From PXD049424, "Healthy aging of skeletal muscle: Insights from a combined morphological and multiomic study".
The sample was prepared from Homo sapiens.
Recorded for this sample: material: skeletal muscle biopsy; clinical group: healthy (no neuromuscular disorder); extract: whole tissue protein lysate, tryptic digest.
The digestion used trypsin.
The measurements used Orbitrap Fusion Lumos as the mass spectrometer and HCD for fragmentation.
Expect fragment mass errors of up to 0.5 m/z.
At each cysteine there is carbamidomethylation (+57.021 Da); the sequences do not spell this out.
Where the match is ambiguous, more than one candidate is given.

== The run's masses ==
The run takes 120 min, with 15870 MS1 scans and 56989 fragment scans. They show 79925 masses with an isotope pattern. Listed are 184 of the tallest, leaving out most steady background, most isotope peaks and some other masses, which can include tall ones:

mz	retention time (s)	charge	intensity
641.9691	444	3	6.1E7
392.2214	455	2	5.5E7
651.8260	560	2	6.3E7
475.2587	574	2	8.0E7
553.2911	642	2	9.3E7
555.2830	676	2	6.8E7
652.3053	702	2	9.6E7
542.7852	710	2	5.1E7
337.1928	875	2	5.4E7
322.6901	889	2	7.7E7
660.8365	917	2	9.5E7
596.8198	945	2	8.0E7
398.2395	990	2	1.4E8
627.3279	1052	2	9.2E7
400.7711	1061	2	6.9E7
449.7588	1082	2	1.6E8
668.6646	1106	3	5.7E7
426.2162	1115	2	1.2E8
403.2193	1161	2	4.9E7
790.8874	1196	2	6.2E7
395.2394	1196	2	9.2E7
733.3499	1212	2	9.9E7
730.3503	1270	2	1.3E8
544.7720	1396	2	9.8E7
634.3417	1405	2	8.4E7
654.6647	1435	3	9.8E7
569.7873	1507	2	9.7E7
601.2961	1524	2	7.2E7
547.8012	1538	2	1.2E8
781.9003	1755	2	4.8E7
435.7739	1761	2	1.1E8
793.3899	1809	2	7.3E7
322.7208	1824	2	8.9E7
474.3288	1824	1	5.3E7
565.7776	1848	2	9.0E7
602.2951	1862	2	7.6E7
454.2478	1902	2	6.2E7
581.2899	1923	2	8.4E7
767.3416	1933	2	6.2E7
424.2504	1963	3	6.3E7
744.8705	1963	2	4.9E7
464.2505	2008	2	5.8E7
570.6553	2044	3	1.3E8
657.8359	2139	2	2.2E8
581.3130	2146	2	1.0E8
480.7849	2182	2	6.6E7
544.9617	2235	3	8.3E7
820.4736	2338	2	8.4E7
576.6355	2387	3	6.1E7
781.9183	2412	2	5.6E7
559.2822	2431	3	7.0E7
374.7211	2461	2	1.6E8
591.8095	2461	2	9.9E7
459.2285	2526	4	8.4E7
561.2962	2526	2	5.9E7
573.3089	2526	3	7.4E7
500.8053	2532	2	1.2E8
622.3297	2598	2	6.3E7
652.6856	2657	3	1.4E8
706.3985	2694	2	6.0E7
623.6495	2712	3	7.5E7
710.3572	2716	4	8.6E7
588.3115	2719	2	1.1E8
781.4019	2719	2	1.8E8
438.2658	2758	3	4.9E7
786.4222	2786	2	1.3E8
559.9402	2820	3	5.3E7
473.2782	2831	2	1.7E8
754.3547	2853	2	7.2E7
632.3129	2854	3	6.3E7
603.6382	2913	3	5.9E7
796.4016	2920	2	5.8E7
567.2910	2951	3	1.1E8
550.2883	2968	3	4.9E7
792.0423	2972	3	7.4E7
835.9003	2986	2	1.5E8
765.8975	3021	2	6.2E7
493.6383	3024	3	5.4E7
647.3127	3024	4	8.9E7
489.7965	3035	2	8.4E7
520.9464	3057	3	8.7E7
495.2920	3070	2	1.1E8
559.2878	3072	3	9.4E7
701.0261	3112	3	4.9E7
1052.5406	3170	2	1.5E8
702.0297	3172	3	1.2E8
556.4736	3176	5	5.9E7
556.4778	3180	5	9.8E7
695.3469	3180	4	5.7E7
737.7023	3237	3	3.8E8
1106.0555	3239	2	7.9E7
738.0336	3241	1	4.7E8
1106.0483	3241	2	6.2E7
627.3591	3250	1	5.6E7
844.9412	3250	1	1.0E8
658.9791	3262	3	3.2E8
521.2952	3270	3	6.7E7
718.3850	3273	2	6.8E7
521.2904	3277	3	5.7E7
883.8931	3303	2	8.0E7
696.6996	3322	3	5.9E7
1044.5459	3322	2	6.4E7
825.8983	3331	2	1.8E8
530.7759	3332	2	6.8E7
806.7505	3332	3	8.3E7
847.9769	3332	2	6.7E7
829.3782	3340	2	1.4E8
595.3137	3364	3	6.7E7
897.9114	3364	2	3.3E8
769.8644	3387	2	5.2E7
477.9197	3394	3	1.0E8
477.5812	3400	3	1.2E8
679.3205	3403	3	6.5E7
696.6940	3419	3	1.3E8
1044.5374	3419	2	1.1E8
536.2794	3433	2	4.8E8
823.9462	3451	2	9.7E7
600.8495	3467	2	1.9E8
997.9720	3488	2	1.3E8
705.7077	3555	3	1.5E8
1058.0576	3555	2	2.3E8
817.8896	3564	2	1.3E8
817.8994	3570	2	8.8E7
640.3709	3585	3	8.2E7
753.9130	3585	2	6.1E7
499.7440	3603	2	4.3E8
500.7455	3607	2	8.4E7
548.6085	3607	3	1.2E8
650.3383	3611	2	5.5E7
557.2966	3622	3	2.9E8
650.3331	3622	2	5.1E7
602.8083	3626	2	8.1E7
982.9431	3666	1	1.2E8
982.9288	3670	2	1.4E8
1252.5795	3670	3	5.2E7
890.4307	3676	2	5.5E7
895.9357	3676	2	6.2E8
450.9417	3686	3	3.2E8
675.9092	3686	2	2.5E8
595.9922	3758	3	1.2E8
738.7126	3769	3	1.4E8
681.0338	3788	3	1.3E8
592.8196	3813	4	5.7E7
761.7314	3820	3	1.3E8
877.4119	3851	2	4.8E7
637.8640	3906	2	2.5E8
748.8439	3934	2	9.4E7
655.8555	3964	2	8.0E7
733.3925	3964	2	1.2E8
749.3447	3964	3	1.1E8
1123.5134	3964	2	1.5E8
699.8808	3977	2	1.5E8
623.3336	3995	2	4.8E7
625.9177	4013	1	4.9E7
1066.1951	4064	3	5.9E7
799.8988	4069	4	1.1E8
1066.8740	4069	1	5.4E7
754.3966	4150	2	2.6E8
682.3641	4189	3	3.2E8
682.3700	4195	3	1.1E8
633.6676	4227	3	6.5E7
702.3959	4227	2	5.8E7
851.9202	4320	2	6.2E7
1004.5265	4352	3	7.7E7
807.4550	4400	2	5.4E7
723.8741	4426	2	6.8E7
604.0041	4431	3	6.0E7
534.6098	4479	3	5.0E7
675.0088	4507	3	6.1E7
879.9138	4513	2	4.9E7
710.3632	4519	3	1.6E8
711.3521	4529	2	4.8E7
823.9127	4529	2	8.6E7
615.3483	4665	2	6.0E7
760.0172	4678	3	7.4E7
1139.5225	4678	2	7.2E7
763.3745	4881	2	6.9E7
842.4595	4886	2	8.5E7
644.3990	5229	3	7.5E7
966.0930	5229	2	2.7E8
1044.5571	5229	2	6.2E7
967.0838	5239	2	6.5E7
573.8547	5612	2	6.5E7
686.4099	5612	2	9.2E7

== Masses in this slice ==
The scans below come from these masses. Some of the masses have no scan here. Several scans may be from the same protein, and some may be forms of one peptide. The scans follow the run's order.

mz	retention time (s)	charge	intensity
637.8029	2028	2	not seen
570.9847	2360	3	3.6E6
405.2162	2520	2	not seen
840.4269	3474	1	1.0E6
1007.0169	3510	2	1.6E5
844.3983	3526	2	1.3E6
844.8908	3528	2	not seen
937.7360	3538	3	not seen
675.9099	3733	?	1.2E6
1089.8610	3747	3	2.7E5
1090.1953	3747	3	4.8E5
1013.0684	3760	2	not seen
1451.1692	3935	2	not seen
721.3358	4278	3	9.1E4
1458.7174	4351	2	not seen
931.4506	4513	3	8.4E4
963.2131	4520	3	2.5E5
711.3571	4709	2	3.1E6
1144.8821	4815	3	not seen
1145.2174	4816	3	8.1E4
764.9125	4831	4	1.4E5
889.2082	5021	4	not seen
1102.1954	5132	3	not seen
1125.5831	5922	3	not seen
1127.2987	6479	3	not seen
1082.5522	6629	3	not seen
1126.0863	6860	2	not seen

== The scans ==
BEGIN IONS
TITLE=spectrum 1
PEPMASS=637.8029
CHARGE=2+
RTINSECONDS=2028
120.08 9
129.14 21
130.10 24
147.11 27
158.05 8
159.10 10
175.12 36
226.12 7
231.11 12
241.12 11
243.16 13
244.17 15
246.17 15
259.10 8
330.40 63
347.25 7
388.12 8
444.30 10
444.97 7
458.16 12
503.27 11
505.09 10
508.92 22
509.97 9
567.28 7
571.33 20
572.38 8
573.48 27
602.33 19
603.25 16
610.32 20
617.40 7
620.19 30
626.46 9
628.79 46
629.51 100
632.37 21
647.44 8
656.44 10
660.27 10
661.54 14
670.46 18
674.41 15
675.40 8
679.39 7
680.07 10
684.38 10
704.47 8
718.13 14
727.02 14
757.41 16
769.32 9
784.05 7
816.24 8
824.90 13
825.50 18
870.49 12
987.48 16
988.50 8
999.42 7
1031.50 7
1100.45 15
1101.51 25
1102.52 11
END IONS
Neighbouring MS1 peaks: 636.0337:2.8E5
Peak identities: 175.12 = y1+ +R, 444.30 = y3+ +RI, 573.48 = y4+ +E, 508.92 = y8++, 259.10 = b2+ +EE, 330.40 = b3+ +A, 987.48 = b8+, 1100.45 = b9+ +I, 158.05 = y1-NH3+, 241.12 = b2-H2O+, 231.11 = a2+, 684.38 = b6-H2O+ or y5-H2O+, 628.79 = parent-H2O++, 988.50 = b8+ 13C
Proposed sequence: EEADQEERIR - confident

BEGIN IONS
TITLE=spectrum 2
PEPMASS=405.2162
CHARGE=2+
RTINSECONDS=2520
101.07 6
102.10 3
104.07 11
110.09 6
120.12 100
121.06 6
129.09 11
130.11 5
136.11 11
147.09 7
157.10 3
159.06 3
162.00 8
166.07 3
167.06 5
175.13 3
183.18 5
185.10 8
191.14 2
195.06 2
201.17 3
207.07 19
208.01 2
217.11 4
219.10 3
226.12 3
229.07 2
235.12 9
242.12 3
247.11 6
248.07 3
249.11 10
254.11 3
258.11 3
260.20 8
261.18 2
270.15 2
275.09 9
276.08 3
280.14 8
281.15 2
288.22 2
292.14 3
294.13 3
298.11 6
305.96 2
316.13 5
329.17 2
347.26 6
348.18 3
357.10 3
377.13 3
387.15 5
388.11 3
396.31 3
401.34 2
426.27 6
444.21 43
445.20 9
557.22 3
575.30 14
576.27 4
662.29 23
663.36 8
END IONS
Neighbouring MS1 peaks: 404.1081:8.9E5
Peak identities: 147.09 = y1+ +K, 260.20 = y2+ +L, 347.26 = y3+ +S, 444.21 = y4+ +P, 575.30 = y5+ +M, 662.29 = y6+ +S, 235.12 = b2+ +FS, 129.09 = y1-H2O+, 329.17 = y3-H2O+, 426.27 = y4-H2O+, 217.11 = b2-H2O+, 207.07 = a2+, 104.07 = immonium M, 576.27 = y5+ 13C
Proposed sequence: FSMPSLK - confident

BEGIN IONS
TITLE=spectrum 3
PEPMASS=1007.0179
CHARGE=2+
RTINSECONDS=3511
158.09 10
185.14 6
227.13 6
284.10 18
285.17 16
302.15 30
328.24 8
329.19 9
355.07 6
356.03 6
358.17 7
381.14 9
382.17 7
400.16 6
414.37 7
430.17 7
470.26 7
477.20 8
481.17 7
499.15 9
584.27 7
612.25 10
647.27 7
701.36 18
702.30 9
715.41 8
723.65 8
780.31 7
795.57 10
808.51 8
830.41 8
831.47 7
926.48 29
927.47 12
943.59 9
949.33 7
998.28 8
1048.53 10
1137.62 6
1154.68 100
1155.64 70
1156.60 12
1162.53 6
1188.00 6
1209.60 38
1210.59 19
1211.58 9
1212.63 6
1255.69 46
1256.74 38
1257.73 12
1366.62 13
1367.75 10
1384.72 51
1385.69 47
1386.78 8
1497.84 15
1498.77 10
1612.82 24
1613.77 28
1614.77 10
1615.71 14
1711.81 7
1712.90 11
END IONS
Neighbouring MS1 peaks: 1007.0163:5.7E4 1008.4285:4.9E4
Peak identities: 329.19 = y3+ +GPR, 430.17 = y4+ +T, 701.36 = y7+ +GTL, 830.41 = y8+ +E, 943.59 = y9+ +L, 1154.68 = y11+ +PN, 1255.69 = y12+ +T, 1384.72 = y13+ +E, 1497.84 = y14+ +I, 1612.82 = y15+ +D, 1711.81 = y16+ +V, 302.15 = b3+ +GSR(+0.98), 158.09 = y1-NH3+, 926.48 = y9-NH3+, 1137.62 = y11-NH3+, 1366.62 = y13-H2O+, 284.10 = b3-H2O+, 499.15 = b5-NH3+, 612.25 = b6-NH3+, 702.30 = y7+ 13C, 927.47 = y9-NH3+ 13C, 1155.64 = y11+ 13C, 1256.74 = y12+ 13C, 1367.75 = y13-H2O+ 13C, 1385.69 = y13+ 13C, 1498.77 = y14+ 13C, 1613.77 = y15+ 13C
Proposed sequence: GSR(+0.98)VDIETPNLEGTLTGPR - confident

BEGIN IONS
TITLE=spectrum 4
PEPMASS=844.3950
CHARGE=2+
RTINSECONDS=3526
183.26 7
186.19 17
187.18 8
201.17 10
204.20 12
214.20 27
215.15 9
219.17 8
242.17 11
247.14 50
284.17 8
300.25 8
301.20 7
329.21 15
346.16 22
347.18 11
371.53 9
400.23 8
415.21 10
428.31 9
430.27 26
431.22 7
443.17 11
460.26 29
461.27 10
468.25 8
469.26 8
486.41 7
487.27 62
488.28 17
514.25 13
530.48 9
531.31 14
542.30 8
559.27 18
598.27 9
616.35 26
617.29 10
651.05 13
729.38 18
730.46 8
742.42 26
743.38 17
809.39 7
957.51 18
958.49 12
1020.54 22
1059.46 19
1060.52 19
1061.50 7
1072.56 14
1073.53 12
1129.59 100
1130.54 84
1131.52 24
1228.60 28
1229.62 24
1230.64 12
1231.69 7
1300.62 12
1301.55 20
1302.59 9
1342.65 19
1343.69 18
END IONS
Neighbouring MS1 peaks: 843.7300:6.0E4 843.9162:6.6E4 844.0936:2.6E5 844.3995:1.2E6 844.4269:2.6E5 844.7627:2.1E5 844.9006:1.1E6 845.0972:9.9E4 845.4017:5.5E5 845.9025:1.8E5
Peak identities: 204.20 = y2+ +GK, 430.27 = y4+ +PE, 487.27 = y5+ +G, 729.38 = y7+ +IE, 957.51 = y9+ +ID, 1129.59 = y11+ +GD, 1228.60 = y12+ +V, 1342.65 = y13+ +N, 247.14 = b2+ +MD, 346.16 = b3+ +V, 460.26 = b4+ +N, 559.27 = b5+ +V, 186.19 = y2-H2O+, 443.17 = b4-NH3+, 542.30 = b5-NH3+, 219.17 = a2+, 531.31 = a5+, 598.27 = b6-H2O+ or y6-H2O+, 616.35 = y6+ or b6+, 1072.56 = y10+ or b10+, 431.22 = y4+ 13C, 461.27 = b4+ 13C, 488.28 = y5+ 13C, 730.46 = y7+ 13C, 958.49 = y9+ 13C, 1130.54 = y11+ 13C, 1229.62 = y12+ 13C, 1343.69 = y13+ 13C
Proposed sequence: MDVNVGDIDIEGPEGK - confident

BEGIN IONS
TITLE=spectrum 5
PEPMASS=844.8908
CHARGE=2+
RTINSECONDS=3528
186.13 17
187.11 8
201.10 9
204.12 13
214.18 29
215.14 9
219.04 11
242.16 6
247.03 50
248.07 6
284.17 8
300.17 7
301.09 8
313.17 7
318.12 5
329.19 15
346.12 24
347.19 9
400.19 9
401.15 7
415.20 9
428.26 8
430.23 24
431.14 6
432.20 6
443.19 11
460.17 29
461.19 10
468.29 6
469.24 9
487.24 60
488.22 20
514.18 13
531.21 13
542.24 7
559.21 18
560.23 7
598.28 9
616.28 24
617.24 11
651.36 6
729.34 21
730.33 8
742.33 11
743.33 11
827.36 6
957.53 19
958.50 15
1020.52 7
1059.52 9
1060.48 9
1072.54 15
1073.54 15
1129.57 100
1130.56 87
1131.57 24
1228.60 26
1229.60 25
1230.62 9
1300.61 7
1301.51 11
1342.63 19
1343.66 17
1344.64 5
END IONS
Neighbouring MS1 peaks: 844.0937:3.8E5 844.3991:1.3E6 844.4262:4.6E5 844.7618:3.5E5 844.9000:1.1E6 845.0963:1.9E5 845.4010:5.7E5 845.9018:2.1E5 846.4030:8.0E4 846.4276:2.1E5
Against scan 4, this peptide measures about 0.99 Da heavier. The peaks in common include scan 4's b3+, y2+, y4+, y5+, y7+, y9+, y11+ and y12+.
Peak identities: 204.12 = y2+ +GK, 430.23 = y4+ +PE, 487.24 = y5+ +G, 616.28 = y6+ +E, 729.34 = y7+ +I, 957.53 = y9+ +ID, 1072.54 = y10+ +D, 1129.57 = y11+ +G, 1228.60 = y12+ +V, 1343.66 = y13+ +N(+0.98), 247.03 = b2+ +MD, 346.12 = b3+ +V, 461.19 = b4+ +N(+0.98), 560.23 = b5+ +V, 617.24 = b6+ +G, 186.13 = y2-H2O+, 469.24 = y5-H2O+, 598.28 = y6-H2O+, 443.19 = b4-H2O+, 542.24 = b5-H2O+, 219.04 = a2+, 318.12 = a3+, 431.14 = y4+ 13C, 488.22 = y5+ 13C, 730.33 = y7+ 13C, 958.50 = y9+ 13C, 1130.56 = y11+ 13C, 1344.64 = y13+ 13C
Proposed sequence: MDVN(+0.98)VGDIDIEGPEGK - likely

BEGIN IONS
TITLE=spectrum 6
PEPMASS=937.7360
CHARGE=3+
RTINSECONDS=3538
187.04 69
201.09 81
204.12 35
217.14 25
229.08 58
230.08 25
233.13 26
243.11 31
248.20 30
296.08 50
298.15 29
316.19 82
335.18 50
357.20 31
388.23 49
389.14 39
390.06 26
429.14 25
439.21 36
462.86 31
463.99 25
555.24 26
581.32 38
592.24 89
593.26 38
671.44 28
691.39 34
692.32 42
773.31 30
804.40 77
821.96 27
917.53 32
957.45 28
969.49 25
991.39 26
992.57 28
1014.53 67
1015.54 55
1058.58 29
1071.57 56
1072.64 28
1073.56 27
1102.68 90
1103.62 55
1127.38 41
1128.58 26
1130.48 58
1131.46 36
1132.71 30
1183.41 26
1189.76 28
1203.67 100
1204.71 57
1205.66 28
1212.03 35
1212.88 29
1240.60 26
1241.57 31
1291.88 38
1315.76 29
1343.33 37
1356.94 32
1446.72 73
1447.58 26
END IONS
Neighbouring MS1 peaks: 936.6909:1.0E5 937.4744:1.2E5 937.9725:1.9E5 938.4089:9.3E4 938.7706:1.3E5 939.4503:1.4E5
Peak identities: 248.20 = y2+ +TK, 581.32 = y5+ +TTM, 957.45 = y8+ +TFQ, 1014.53 = y9+ +G, 1240.60 = y11+ +LI, 991.39 = y18++, 1130.48 = y20++ +DY, 1212.03 = y21++ +Y, 1291.88 = y22++ +C, 229.08 = b2+ +VE, 201.09 = a2+, 1015.54 = y9+ 13C
Proposed sequence: VECYDYDNDGSHDLIGTFQTTMTK picked at isotope +1 - possible / VECYDYDN(+0.98)DGSHDLIGTFQTTMTK - unlikely

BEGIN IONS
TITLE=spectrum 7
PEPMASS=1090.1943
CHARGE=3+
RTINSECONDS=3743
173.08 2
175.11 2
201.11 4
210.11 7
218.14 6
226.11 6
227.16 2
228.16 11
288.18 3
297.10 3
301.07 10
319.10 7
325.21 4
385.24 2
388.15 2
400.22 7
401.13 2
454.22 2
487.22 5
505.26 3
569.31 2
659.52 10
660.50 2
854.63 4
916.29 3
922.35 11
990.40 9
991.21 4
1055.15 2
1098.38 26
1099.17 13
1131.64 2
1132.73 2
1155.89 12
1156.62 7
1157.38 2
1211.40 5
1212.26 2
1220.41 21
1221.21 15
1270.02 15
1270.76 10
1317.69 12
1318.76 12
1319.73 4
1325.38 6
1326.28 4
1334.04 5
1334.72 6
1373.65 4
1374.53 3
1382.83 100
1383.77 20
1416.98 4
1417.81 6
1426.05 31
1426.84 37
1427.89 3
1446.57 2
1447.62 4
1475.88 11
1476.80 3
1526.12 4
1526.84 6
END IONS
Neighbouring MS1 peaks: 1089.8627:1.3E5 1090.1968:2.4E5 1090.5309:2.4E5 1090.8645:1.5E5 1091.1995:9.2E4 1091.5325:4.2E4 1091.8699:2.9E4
Peak identities: 175.11 = y1+ +R, 288.18 = y2+ +I, 385.24 = y3+ +P, 1131.64 = y10+, 1317.69 = y12+ +GE, 659.52 = y12++, 990.40 = y18++, 1055.15 = y19++ +E, 1155.89 = y21++ +DS, 1220.41 = y22++ +E, 1270.02 = y23++ +V, 1382.83 = y25++ +PQ, 922.35 = y25+++, 1426.05 = y26++ +S, 1475.88 = y27++ +V, 218.14 = b2+ +GC, 319.10 = b3+ +T, 505.26 = b5+ +VS, 1447.62 = b14+, 301.07 = b3-H2O+, 400.22 = b4-H2O+, 487.22 = b5-H2O+, 1098.38 = b21++ or y20++, 401.13 = b4-H2O+ 13C, 1132.73 = y10+ 13C
Proposed sequence: GCTVSPQVEDSEGTIQ(+0.98)FDGEGYALVSRPIR - likely

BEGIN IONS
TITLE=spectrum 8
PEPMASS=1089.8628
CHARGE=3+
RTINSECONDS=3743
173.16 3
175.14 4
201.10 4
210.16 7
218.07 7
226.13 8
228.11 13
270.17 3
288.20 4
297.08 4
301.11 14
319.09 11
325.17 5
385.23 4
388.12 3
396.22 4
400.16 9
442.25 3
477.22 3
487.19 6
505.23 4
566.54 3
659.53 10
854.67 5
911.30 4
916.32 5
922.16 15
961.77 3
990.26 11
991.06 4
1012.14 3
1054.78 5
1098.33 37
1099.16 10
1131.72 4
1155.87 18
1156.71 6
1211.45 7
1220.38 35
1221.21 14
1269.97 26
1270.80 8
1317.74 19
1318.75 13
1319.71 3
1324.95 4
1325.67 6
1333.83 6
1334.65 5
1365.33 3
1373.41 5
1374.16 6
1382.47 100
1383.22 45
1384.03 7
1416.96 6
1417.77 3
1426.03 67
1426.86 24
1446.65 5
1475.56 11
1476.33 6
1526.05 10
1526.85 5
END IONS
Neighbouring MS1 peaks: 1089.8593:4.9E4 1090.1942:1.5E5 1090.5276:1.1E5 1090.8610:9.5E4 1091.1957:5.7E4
Peak identities: 175.14 = y1+ +R, 288.20 = y2+ +I, 385.23 = y3+ +P, 1131.72 = y10+, 566.54 = y10++, 1317.74 = y12+ +GE, 659.53 = y12++, 854.67 = y15++ +QFD, 961.77 = y17++ +TI, 990.26 = y18++ +G, 1054.78 = y19++ +E, 1098.33 = y20++ +S, 1155.87 = y21++ +D, 1220.38 = y22++ +E, 1269.97 = y23++ +V, 1333.83 = y24++ +Q, 1382.47 = y25++ +P, 922.16 = y25+++, 1426.03 = y26++ +S, 1475.56 = y27++ +V, 1526.05 = y28++ +T, 218.07 = b2+ +GC, 319.09 = b3+ +T, 505.23 = b5+ +VS, 270.17 = y2-H2O+, 301.11 = b3-H2O+, 400.16 = b4-H2O+, 487.19 = b5-H2O+, 477.22 = a5+, 1318.75 = y12+ 13C
Proposed sequence: GCTVSPQVEDSEGTIQFDGEGYALVSRPIR - confident

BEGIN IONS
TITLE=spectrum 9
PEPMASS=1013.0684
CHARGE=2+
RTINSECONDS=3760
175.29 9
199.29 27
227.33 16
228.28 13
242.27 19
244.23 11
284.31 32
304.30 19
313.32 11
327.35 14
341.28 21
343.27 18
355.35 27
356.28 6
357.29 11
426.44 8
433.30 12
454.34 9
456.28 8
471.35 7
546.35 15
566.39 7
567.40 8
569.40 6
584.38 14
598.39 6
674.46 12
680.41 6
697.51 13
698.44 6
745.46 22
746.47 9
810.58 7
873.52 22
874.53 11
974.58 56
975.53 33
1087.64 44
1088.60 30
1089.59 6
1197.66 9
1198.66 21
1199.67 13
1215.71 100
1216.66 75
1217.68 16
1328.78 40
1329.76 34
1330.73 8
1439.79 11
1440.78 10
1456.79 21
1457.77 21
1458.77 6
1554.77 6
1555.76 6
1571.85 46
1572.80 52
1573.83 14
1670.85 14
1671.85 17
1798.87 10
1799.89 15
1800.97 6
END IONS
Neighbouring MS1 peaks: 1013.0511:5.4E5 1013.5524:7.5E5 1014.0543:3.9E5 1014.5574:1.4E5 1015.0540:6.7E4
Peak identities: 284.31 = y2+ +HK, 567.40 = y5+ +VAL, 680.41 = y6+ +L, 1571.85 = y13+, 1554.77 = y13-NH3+, 1198.66 = b10-H2O+, 1439.79 = b12-H2O+, 1555.76 = y13-NH3+ 13C, 1572.80 = y13+ 13C
Proposed sequence: AFHPTYEEKLKLVALHK picked at isotope +1 - possible / TLQLQLEQVRAGEVLDGR - unlikely
The evidence is split between these peptides.

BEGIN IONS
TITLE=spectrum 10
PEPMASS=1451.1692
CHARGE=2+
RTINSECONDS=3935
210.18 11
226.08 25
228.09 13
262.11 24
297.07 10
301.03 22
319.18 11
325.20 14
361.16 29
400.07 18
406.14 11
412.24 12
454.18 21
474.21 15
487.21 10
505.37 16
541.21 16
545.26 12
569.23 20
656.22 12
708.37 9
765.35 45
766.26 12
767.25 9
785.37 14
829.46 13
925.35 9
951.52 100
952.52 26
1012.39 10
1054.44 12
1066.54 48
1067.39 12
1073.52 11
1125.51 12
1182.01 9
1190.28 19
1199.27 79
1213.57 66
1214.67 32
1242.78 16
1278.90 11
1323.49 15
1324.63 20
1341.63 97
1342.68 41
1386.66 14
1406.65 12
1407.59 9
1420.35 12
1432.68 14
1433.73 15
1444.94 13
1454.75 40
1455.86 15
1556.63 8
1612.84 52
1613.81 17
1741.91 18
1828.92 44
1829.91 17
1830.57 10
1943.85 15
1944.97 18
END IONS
Against scan 8, the neutral mass is about 366.24 Da lighter. Shared peaks include scan 8's b3+ and b5+. Moved by the same mass, divided by the ion's charge: scan 8's y10+ to 765.35 (y7+ here), y12+ to 951.52 (y9+ here), y25++ to 1199.27 (y22++ here), y26++ to 1242.78 (y23++ here).
Peak identities: 262.11 = y2+ +SR, 361.16 = y3+ +V, 474.21 = y4+ +L, 545.26 = y5+ +A, 708.37 = y6+ +Y, 765.35 = y7+ +G, 951.52 = y9+ +GE, 1066.54 = y10+ +D, 1213.57 = y11+ +F, 1341.63 = y12+ +Q, 1454.75 = y13+ +I, 1612.84 = y15+ +GT, 1741.91 = y16+ +E, 1828.92 = y17+ +S, 1943.85 = y18+ +D, 1199.27 = y22++, 1242.78 = y23++ +S, 319.18 = b3+ +GCT, 505.37 = b5+ +VS, 829.46 = b8+ +PQV, 1073.52 = b10+ +ED, 1324.63 = y12-NH3+, 301.03 = b3-H2O+, 400.07 = b4-H2O+, 487.21 = b5-H2O+, 766.26 = y7+ 13C, 952.52 = y9+ 13C, 1067.39 = y10+ 13C, 1214.67 = y11+ 13C, 1342.68 = y12+ 13C, 1455.86 = y13+ 13C, 1613.81 = y15+ 13C, 1829.91 = y17+ 13C, 1944.97 = y18+ 13C
Proposed sequence: GCTVSPQVEDSEGTIQFDGEGYALVSR - confident

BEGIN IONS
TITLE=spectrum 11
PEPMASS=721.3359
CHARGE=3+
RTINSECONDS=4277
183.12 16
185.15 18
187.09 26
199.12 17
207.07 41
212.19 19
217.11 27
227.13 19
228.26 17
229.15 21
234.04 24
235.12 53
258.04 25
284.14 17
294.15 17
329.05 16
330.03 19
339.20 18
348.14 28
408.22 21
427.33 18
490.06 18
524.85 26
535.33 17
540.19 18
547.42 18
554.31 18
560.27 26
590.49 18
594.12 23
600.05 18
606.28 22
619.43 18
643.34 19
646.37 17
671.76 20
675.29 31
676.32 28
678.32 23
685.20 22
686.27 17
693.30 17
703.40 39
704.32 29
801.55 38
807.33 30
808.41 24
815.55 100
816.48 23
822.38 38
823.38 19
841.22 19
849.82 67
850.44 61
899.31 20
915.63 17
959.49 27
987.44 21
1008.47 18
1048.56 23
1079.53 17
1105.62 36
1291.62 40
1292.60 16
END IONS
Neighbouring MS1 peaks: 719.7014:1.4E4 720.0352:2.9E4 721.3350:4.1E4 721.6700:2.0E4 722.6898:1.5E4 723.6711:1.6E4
Peak identities: 234.04 = y2+ +SK, 560.27 = y5+ +VNL, 675.29 = y6+ +D, 822.38 = y7+ +F, 1048.56 = y9+ +PE, 524.85 = y9++, 1105.62 = y10+ +G, 1291.62 = y12+ +GE, 646.37 = y12++, 850.44 = y15++ +S(+79.97)LK, 235.12 = b2+ +FS, 606.28 = b11++, 348.14 = b3-H2O+, 207.07 = a2+, 217.11 = y2-NH3+ or b2-H2O+, 801.55 = y15-H3PO4++ or b14++, 899.31 = y16++ or b16-H2O++, 959.49 = b18-H3PO4++ or b9-H3PO4+, 823.38 = y7+ 13C, 1292.60 = y12+ 13C
Proposed sequence: FSMPS(+79.97)LKGEGPEFDVNLSK - probable

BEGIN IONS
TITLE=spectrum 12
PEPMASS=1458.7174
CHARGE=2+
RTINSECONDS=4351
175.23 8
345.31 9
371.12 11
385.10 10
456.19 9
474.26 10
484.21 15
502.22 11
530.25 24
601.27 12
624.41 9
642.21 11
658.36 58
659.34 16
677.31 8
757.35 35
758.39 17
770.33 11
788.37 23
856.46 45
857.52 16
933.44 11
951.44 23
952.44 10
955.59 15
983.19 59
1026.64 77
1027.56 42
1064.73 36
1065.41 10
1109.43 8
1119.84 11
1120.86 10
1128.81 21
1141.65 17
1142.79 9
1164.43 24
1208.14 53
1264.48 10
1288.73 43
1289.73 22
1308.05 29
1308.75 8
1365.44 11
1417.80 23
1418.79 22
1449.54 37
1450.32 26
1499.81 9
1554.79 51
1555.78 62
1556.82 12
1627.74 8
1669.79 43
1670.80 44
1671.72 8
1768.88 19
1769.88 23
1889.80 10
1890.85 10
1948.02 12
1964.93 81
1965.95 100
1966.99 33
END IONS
Peak identities: 175.23 = y1+ +R, 345.31 = y3+ +GL, 530.25 = y6+ +GGA, 601.27 = y7+ +A, 658.36 = y8+ +G, 757.35 = y9+ +V, 856.46 = y10+ +V, 955.59 = y11+ +V, 1026.64 = y12+ +A, 1141.65 = y13+ +D, 1288.73 = y14+ +F, 1417.80 = y15+ +E, 1554.79 = y16+ +H, 1669.79 = y17+ +D, 1768.88 = y18+ +V, 1964.93 = y20+ +PV, 983.19 = y20++, 1064.73 = y21++ +Y, 1128.81 = y22++ +Q, 1164.43 = y23++ +A, 1264.48 = y25++ +IS, 1365.44 = y27++ +DS, 502.22 = b5+, 788.37 = b8+ +SAQ, 951.44 = b9+ +Y, 1627.74 = b15+, 1889.80 = b17+ +FD, 456.19 = y5-NH3+, 1948.02 = y20-NH3+, 371.12 = b4-H2O+, 484.21 = b5-H2O+, 642.21 = b7-H2O+, 770.33 = b8-H2O+, 933.44 = b9-H2O+, 474.26 = a5+, 1449.54 = parent-H2O++, 659.34 = y8+ 13C, 758.39 = y9+ 13C, 857.52 = y10+ 13C, 952.44 = b9+ 13C, 1027.56 = y12+ 13C, 1142.79 = y13+ 13C, 1289.73 = y14+ 13C, 1418.79 = y15+ 13C, 1670.80 = y17+ 13C, 1769.88 = y18+ 13C, 1890.85 = b17+ 13C, 1965.95 = y20+ 13C
Proposed sequence: VSDSISAQYPVVDHEFDAVVVGAGGAGLR picked at isotope +1 - unlikely / VSDSISAQ(+0.98)YPVVDHEFDAVVVGAGGAGLR - unlikely

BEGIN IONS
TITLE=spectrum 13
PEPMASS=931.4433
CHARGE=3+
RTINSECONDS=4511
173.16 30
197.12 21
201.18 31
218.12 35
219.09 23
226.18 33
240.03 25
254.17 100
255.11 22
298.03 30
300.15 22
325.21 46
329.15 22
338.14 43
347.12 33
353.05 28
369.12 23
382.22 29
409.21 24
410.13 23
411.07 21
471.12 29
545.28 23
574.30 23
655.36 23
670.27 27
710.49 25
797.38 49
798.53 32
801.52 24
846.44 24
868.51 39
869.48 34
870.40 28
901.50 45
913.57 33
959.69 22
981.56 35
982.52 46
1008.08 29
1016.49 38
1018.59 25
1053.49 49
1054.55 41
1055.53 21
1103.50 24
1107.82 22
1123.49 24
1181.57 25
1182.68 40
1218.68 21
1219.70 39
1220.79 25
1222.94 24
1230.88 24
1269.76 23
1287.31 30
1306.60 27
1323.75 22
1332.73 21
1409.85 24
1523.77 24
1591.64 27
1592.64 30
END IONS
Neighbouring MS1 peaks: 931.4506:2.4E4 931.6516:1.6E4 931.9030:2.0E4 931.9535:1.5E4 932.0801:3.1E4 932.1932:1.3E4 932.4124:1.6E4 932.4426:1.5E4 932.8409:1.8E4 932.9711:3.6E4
Peak identities: no assignments
Proposed sequence: none found

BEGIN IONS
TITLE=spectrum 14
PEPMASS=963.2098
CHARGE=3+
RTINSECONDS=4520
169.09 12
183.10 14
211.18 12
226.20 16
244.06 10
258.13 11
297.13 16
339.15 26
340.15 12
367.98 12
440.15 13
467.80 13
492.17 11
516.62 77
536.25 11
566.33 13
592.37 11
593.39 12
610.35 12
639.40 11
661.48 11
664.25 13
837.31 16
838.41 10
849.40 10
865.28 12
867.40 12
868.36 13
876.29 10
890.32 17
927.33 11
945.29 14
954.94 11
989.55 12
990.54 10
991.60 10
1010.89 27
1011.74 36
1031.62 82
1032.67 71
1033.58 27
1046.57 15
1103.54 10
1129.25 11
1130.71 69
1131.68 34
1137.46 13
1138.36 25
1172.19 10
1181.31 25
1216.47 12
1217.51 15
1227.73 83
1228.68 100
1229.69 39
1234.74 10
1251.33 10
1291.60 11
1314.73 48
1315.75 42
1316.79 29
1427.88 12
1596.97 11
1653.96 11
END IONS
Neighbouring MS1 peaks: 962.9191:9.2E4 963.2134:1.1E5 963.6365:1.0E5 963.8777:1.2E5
Peak identities: no assignments
Proposed sequence: unassigned

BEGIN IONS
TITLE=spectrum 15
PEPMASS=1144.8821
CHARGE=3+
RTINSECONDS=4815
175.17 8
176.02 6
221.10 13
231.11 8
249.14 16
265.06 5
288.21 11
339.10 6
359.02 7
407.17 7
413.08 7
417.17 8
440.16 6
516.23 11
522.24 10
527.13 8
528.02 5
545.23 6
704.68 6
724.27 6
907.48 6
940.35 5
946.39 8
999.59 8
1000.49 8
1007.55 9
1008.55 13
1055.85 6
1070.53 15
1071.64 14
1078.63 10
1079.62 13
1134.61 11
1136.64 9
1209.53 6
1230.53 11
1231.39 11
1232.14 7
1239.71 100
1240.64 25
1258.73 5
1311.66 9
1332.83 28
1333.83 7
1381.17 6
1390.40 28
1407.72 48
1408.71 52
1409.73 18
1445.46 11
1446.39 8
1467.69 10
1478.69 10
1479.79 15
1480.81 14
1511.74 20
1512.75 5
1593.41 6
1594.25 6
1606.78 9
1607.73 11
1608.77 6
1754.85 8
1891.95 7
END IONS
Peak identities: 175.17 = y1+ +R, 288.21 = y2+ +L, 417.17 = y3+ +E, 516.23 = y4+ +V, 1007.55 = y8+, 1078.63 = y9+ +A, 1209.53 = y10+ +M, 1407.72 = y12+ +PT, 1478.69 = y13+ +A, 1606.78 = y14+ +Q, 946.39 = y16++ +HF, 1070.53 = y18++ +TF, 249.14 = b2+ +FT, 527.13 = b4+ +YD, 231.11 = b2-H2O+, 221.10 = a2+, 1408.71 = y12+ 13C, 1607.73 = y14+ 13C
Proposed sequence: FTYDQDGEPIQTFHFQAPTMATYQVVELR - confident

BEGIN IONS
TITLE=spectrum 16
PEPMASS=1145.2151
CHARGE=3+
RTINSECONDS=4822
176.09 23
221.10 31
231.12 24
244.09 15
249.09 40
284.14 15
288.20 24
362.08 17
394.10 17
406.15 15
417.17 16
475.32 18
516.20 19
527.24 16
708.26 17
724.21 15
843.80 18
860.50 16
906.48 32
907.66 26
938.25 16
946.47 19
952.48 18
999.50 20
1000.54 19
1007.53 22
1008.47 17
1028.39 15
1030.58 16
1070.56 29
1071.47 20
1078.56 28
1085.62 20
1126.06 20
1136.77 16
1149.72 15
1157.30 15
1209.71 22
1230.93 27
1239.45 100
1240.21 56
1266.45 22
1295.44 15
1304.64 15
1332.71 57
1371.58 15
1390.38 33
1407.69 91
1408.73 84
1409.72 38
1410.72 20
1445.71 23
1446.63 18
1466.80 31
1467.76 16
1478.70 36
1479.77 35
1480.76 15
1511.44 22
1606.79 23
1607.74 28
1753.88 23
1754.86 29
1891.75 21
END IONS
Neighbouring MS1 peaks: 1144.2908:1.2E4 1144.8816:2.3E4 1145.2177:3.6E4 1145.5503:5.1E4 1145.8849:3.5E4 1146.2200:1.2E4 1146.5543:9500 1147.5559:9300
Against scan 15, this peptide measures about 1.00 Da heavier. Shared peaks include that scan's y4+, y8+, y9+, y10+, y12+, y13+, y16++ and y18++.
Peak identities: 288.20 = y2+ +LR, 417.17 = y3+ +E, 516.20 = y4+ +V, 906.48 = y7+ +YQV, 1007.53 = y8+ +T, 1078.56 = y9+ +A, 1209.71 = y10+ +M, 1407.69 = y12+ +PT, 1478.70 = y13+ +A, 1607.74 = y14+ +Q(+0.98), 1754.86 = y15+ +F, 946.47 = y16++ +H, 1070.56 = y18++ +TF, 1239.45 = y21++ +PIQ, 1304.64 = y22++ +E, 1332.71 = y23++ +G, 1390.38 = y24++ +D, 249.09 = b2+ +FT, 527.24 = b4+ +YD, 231.12 = b2-H2O+, 394.10 = b3-H2O+, 221.10 = a2+, 1008.47 = y8+ 13C, 1408.73 = y12+ 13C, 1479.77 = y13+ 13C
Proposed sequence: FTYDQDGEPIQTFHFQ(+0.98)APTMATYQVVELR - possible / FTYDQDGEPIQTFHFQAPTMATYQVVELR picked at isotope +1 - unlikely
The 1 Da shift has two readings: isotope or deamidation.

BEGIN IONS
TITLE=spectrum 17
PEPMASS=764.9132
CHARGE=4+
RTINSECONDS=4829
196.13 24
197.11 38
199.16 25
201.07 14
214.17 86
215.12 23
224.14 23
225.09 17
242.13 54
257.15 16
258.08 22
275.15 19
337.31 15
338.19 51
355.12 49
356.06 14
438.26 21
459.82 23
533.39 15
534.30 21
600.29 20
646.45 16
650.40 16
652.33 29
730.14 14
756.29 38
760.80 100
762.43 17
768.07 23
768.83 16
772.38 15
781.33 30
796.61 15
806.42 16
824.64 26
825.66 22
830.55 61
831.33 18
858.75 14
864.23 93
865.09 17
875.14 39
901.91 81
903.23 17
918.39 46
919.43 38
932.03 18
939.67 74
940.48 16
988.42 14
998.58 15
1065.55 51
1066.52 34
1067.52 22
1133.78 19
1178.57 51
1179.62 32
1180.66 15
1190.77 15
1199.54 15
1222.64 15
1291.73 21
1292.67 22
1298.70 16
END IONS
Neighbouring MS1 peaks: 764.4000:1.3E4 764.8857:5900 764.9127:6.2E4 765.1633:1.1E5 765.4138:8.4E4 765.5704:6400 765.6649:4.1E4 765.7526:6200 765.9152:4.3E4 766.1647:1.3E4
Peak identities: 201.07 = y3++ +LLR, 1190.77 = y20++, 875.14 = y23+++ +GGK, 338.19 = b3+ +SHL, 275.15 = b6++ +PGG, 768.07 = b15++, 197.11 = a2+, 459.82 = b10++ or y7++, 918.39 = y7+ or b10+, 1292.67 = y10+ or b13+
Proposed sequence: SHLPGGKAVAQFVLETEDCVFIKELLR - probable

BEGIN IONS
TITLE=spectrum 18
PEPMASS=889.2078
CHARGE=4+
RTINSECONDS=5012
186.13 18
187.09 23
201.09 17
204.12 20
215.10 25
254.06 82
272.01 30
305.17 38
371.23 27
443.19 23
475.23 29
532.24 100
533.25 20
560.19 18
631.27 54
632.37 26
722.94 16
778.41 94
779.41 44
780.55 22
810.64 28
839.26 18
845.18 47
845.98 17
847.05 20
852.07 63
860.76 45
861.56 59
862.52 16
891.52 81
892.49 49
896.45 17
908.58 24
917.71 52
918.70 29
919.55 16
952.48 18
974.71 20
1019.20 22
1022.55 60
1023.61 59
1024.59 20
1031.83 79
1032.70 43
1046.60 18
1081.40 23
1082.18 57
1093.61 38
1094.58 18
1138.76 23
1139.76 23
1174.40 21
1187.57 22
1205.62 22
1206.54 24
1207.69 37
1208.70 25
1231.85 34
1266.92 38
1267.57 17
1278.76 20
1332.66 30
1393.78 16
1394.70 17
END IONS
Peak identities: 204.12 = y2+ +GK, 305.17 = y3+ +T, 475.23 = y5+ +GL, 532.24 = y6+ +G, 631.27 = y7+ +V, 778.41 = y8+ +F, 891.52 = y9+ +L, 1022.55 = y10+ +M, 1093.61 = y11+ +A, 1207.69 = y12+ +N, 1278.76 = y13+ +A, 1393.78 = y14+ +D, 272.01 = b3+ +ASI, 371.23 = b4+ +V, 1205.62 = b12+, 810.64 = b16++, 1031.83 = b20++, 1081.40 = b21++ +V, 1138.76 = b22++ +D, 1174.40 = b23++ +A, 1266.92 = b25++ +NA, 187.09 = y2-NH3+, 1187.57 = b12-H2O+, 186.13 = y2-H2O+ or b4++, 852.07 = b17-H2O++ or y17-H2O++, 860.76 = b17++ or y17++, 908.58 = b18-H2O++ or y18-H2O++, 917.71 = y18++ or b18++, 533.25 = y6+ 13C, 632.37 = y7+ 13C, 779.41 = y8+ 13C, 892.49 = y9+ 13C, 1094.58 = y11+ 13C, 1208.70 = y12+ 13C, 1394.70 = y14+ 13C
Proposed sequence: ASIVPSTHHSTSPPGYTILDVDANAMLFVGGLTGK - confident

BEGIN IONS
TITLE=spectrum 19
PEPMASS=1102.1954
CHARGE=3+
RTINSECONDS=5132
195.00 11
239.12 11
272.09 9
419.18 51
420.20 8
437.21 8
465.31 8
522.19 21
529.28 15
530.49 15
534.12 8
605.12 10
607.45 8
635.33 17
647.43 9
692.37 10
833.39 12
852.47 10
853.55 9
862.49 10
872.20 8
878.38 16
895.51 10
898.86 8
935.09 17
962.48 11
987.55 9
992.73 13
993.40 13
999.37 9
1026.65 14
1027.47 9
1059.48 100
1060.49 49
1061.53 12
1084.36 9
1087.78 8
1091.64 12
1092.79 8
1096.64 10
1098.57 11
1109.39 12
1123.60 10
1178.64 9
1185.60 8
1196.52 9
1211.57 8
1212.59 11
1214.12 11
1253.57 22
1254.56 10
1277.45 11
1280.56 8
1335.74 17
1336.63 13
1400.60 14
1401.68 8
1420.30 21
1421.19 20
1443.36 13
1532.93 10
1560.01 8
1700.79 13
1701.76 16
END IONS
Peak identities: 272.09 = y2+ +PR, 419.18 = y3+ +F, 534.12 = y4+ +D, 647.43 = y5+ +L, 833.39 = y6+ +W, 962.48 = y7+ +E, 1059.48 = y8+ +P, 530.49 = y8++, 1196.52 = y9+ +H, 1253.57 = y10+ +G, 1400.60 = y11+ +F, 1701.76 = y14+ +GN(+0.98)E, 1185.60 = y19++, 1214.12 = y20++ +G, 1335.74 = y23++ +GGE, 993.40 = y26+++ +HGL, 465.31 = b4+, 522.19 = b5+ +G, 635.33 = b6+ +L, 692.37 = b7+ +G, 878.38 = b9+ +GE, 1098.57 = b11+ +GY, 1211.57 = b12+ +L, 1026.65 = b19++, 1123.60 = b21++ +GH, 437.21 = a4+, 420.20 = y3+ 13C, 1060.49 = y8+ 13C, 1254.56 = y10+ 13C, 1401.68 = y11+ 13C
Proposed sequence: LITHGLGGEGYLNFMGN(+0.98)EFGHPEWLDFPR - unlikely / LITHGLGGEGYLN(+0.98)FMGNEFGHPEWLDFPR - unlikely / LITHGLGGEGYLNFMGNEFGHPEWLDFPR picked at isotope +1 - unlikely

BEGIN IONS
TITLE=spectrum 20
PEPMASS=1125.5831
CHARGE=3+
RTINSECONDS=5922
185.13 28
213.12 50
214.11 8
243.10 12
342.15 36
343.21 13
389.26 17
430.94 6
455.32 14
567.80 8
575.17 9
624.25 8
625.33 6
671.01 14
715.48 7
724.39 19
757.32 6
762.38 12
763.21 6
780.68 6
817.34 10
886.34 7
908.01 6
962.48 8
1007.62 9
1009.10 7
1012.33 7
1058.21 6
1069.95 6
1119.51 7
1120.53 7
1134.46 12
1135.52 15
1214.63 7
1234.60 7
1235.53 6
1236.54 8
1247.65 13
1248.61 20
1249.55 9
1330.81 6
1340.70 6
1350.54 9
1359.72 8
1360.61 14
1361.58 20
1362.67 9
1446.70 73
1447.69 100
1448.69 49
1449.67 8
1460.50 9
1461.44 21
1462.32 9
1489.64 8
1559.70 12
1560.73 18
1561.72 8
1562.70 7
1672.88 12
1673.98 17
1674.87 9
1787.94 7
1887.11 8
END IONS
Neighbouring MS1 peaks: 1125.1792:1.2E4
Peak identities: no assignments
Proposed sequence: unknown

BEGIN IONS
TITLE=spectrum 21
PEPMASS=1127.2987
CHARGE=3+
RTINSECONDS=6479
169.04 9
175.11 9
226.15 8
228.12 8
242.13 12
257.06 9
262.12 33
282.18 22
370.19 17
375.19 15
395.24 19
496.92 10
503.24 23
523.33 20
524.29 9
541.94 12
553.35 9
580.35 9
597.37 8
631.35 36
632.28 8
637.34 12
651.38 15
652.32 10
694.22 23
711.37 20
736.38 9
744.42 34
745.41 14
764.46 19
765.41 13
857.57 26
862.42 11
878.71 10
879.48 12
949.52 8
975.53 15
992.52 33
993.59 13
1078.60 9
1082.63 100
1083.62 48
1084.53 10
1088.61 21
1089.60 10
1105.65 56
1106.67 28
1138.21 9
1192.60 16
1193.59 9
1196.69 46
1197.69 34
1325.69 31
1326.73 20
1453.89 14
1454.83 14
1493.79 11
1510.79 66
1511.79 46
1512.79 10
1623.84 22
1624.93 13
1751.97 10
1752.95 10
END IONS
Peak identities: 175.11 = y1+ +R, 262.12 = y2+ +S, 375.19 = y3+ +I, 503.24 = y4+ +Q, 631.35 = y5+ +Q, 744.42 = y6+ +L, 857.57 = y7+ +L, 1082.63 = y9+ +PQ, 541.94 = y9++, 1197.69 = y10+ +N(+0.98), 1326.73 = y11+ +E, 1454.83 = y12+ +Q, 1511.79 = y13+ +G, 1138.21 = y20++, 228.12 = b2+ +QV, 597.37 = b5+ +IQQ, 711.37 = b6+ +N, 879.48 = b8+ +PA, 992.52 = b9+ +L, 496.92 = b9++, 1105.65 = b10+ +L, 553.35 = b10++, 637.34 = b12++ +PA, 878.71 = b16++, 1493.79 = y13-H2O+, 580.35 = b5-NH3+, 862.42 = b8-NH3+, 975.53 = b9-NH3+, 1088.61 = b10-NH3+, 632.28 = y5+ 13C, 745.41 = y6+ 13C, 993.59 = b9+ 13C, 1083.62 = y9+ 13C, 1106.67 = b10+ 13C, 1512.79 = y13+ 13C
Proposed sequence: QVIQQNPALLPALLQQLGQEN(+0.98)PQLLQQISR - unlikely / QVIQQNPALLPALLQQLGQ(+0.98)ENPQLLQQISR - unlikely / QVIQQNPALLPALLQ(+0.98)QLGQENPQLLQQISR - unlikely / QVIQQNPALLPALLQQ(+0.98)LGQENPQLLQQISR - unlikely
Localization is not certain.

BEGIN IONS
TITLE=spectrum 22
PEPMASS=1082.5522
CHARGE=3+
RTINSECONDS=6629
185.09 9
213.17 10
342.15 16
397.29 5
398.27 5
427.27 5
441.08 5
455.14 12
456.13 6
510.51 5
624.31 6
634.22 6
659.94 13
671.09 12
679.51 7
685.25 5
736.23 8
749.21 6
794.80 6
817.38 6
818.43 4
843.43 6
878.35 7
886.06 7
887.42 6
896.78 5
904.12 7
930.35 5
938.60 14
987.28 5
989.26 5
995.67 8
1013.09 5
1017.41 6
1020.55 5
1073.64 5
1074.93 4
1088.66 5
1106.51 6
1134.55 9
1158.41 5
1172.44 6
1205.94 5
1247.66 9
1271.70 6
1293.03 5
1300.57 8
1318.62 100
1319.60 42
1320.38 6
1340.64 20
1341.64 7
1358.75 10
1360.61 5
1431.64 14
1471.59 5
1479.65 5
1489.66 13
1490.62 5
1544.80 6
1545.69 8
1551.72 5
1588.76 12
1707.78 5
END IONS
Peak identities: 634.22 = y6+, 749.21 = y7+ +D, 878.35 = y8+ +E, 1106.51 = y10+ +DI, 1318.62 = y12+ +PD, 659.94 = y12++, 1431.64 = y13+ +L, 1544.80 = y14+ +L, 213.17 = b2+ +VL, 342.15 = b3+ +E, 455.14 = b4+ +L, 843.43 = b7+ +PYQ, 1158.41 = b10+ +GEE, 1271.70 = b11+ +L, 1358.75 = b12+ +S, 1489.66 = b13+ +M, 1588.76 = b14+ +V, 794.80 = b14++, 1013.09 = b18++, 1300.57 = y12-H2O+, 1340.64 = b12-H2O+, 1471.59 = b13-H2O+, 185.09 = a2+, 427.27 = a4+, 1319.60 = y12+ 13C, 1490.62 = b13+ 13C
Proposed sequence: VLELPYQGEELSMVILLPDDIEDESTGLK - confident

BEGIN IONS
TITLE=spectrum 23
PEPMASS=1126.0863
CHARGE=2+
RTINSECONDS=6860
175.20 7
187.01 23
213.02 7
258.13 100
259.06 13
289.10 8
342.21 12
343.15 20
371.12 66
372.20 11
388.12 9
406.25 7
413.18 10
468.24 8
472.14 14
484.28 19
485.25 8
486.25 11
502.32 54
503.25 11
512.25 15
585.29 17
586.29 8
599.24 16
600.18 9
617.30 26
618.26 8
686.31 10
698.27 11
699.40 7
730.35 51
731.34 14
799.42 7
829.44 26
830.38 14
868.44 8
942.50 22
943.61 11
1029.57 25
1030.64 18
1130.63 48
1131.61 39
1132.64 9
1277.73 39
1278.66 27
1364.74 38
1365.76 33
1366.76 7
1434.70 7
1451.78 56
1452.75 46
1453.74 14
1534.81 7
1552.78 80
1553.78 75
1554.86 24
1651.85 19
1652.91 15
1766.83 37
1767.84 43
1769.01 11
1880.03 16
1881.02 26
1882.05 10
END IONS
Peak identities: no assignments
Proposed sequence: none found

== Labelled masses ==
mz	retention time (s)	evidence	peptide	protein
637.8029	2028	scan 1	EEADQEERIR	EPN1 (or a close relative)
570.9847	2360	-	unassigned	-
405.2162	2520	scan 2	FSMPSLK	AHNAK
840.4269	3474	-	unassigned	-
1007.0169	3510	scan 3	GSR(+0.98)VDIETPNLEGTLTGPR	AHNAK
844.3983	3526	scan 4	MDVNVGDIDIEGPEGK	AHNAK
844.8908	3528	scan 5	MDVN(+0.98)VGDIDIEGPEGK (uncertain)	AHNAK, if the peptide is right
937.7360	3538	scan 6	VECYDYDNDGSHDLIGTFQTTMTK picked at isotope +1 (uncertain)	CPNE3, if the peptide is right
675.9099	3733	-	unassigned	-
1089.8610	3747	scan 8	GCTVSPQVEDSEGTIQFDGEGYALVSRPIR	LAMA2
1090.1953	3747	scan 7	GCTVSPQVEDSEGTIQ(+0.98)FDGEGYALVSRPIR (uncertain)	LAMA2, if the peptide is right
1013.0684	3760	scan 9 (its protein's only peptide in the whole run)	AFHPTYEEKLKLVALHK picked at isotope +1 (only a guess)	ACBD3, if the peptide is right (rests on one peptide)
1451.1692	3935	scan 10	GCTVSPQVEDSEGTIQFDGEGYALVSR	LAMA2
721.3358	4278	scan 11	FSMPS(+79.97)LKGEGPEFDVNLSK	AHNAK
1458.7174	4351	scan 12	VSDSISAQYPVVDHEFDAVVVGAGGAGLR picked at isotope +1 (only a guess)	SDHA, if the peptide is right
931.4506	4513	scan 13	unassigned	-
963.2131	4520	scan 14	unassigned	-
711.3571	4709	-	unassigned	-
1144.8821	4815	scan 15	FTYDQDGEPIQTFHFQAPTMATYQVVELR	SUN2
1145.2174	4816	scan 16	FTYDQDGEPIQTFHFQ(+0.98)APTMATYQVVELR (uncertain)	SUN2, if the peptide is right
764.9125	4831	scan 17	SHLPGGKAVAQFVLETEDCVFIKELLR	REP15
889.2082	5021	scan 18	ASIVPSTHHSTSPPGYTILDVDANAMLFVGGLTGK	LAMA2
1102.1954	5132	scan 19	LITHGLGGEGYLNFMGN(+0.98)EFGHPEWLDFPR (only a guess)	GBE1, if the peptide is right
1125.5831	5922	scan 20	unassigned	-
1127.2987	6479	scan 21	QVIQQNPALLPALLQQLGQEN(+0.98)PQLLQQISR (site uncertain)	RAD23A
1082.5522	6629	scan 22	VLELPYQGEELSMVILLPDDIEDESTGLK	SERPINB1
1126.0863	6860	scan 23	unassigned	-

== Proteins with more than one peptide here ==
- Scans 2, 3, 4 and 11: 4 peptides of Neuroblast differentiation-associated protein AHNAK (AHNAK, Q09666). These scans cover residues 538-556, 1006-1024 and 1620-1635 of its 5890 residues. Scan 5 may belong here too.
- Scans 8, 10 and 18: 3 peptides of Laminin subunit alpha-2 (LAMA2, P24043). These scans cover residues 2253-2287 and 2327-2356 of its 3122 residues. Scan 7 may belong here too.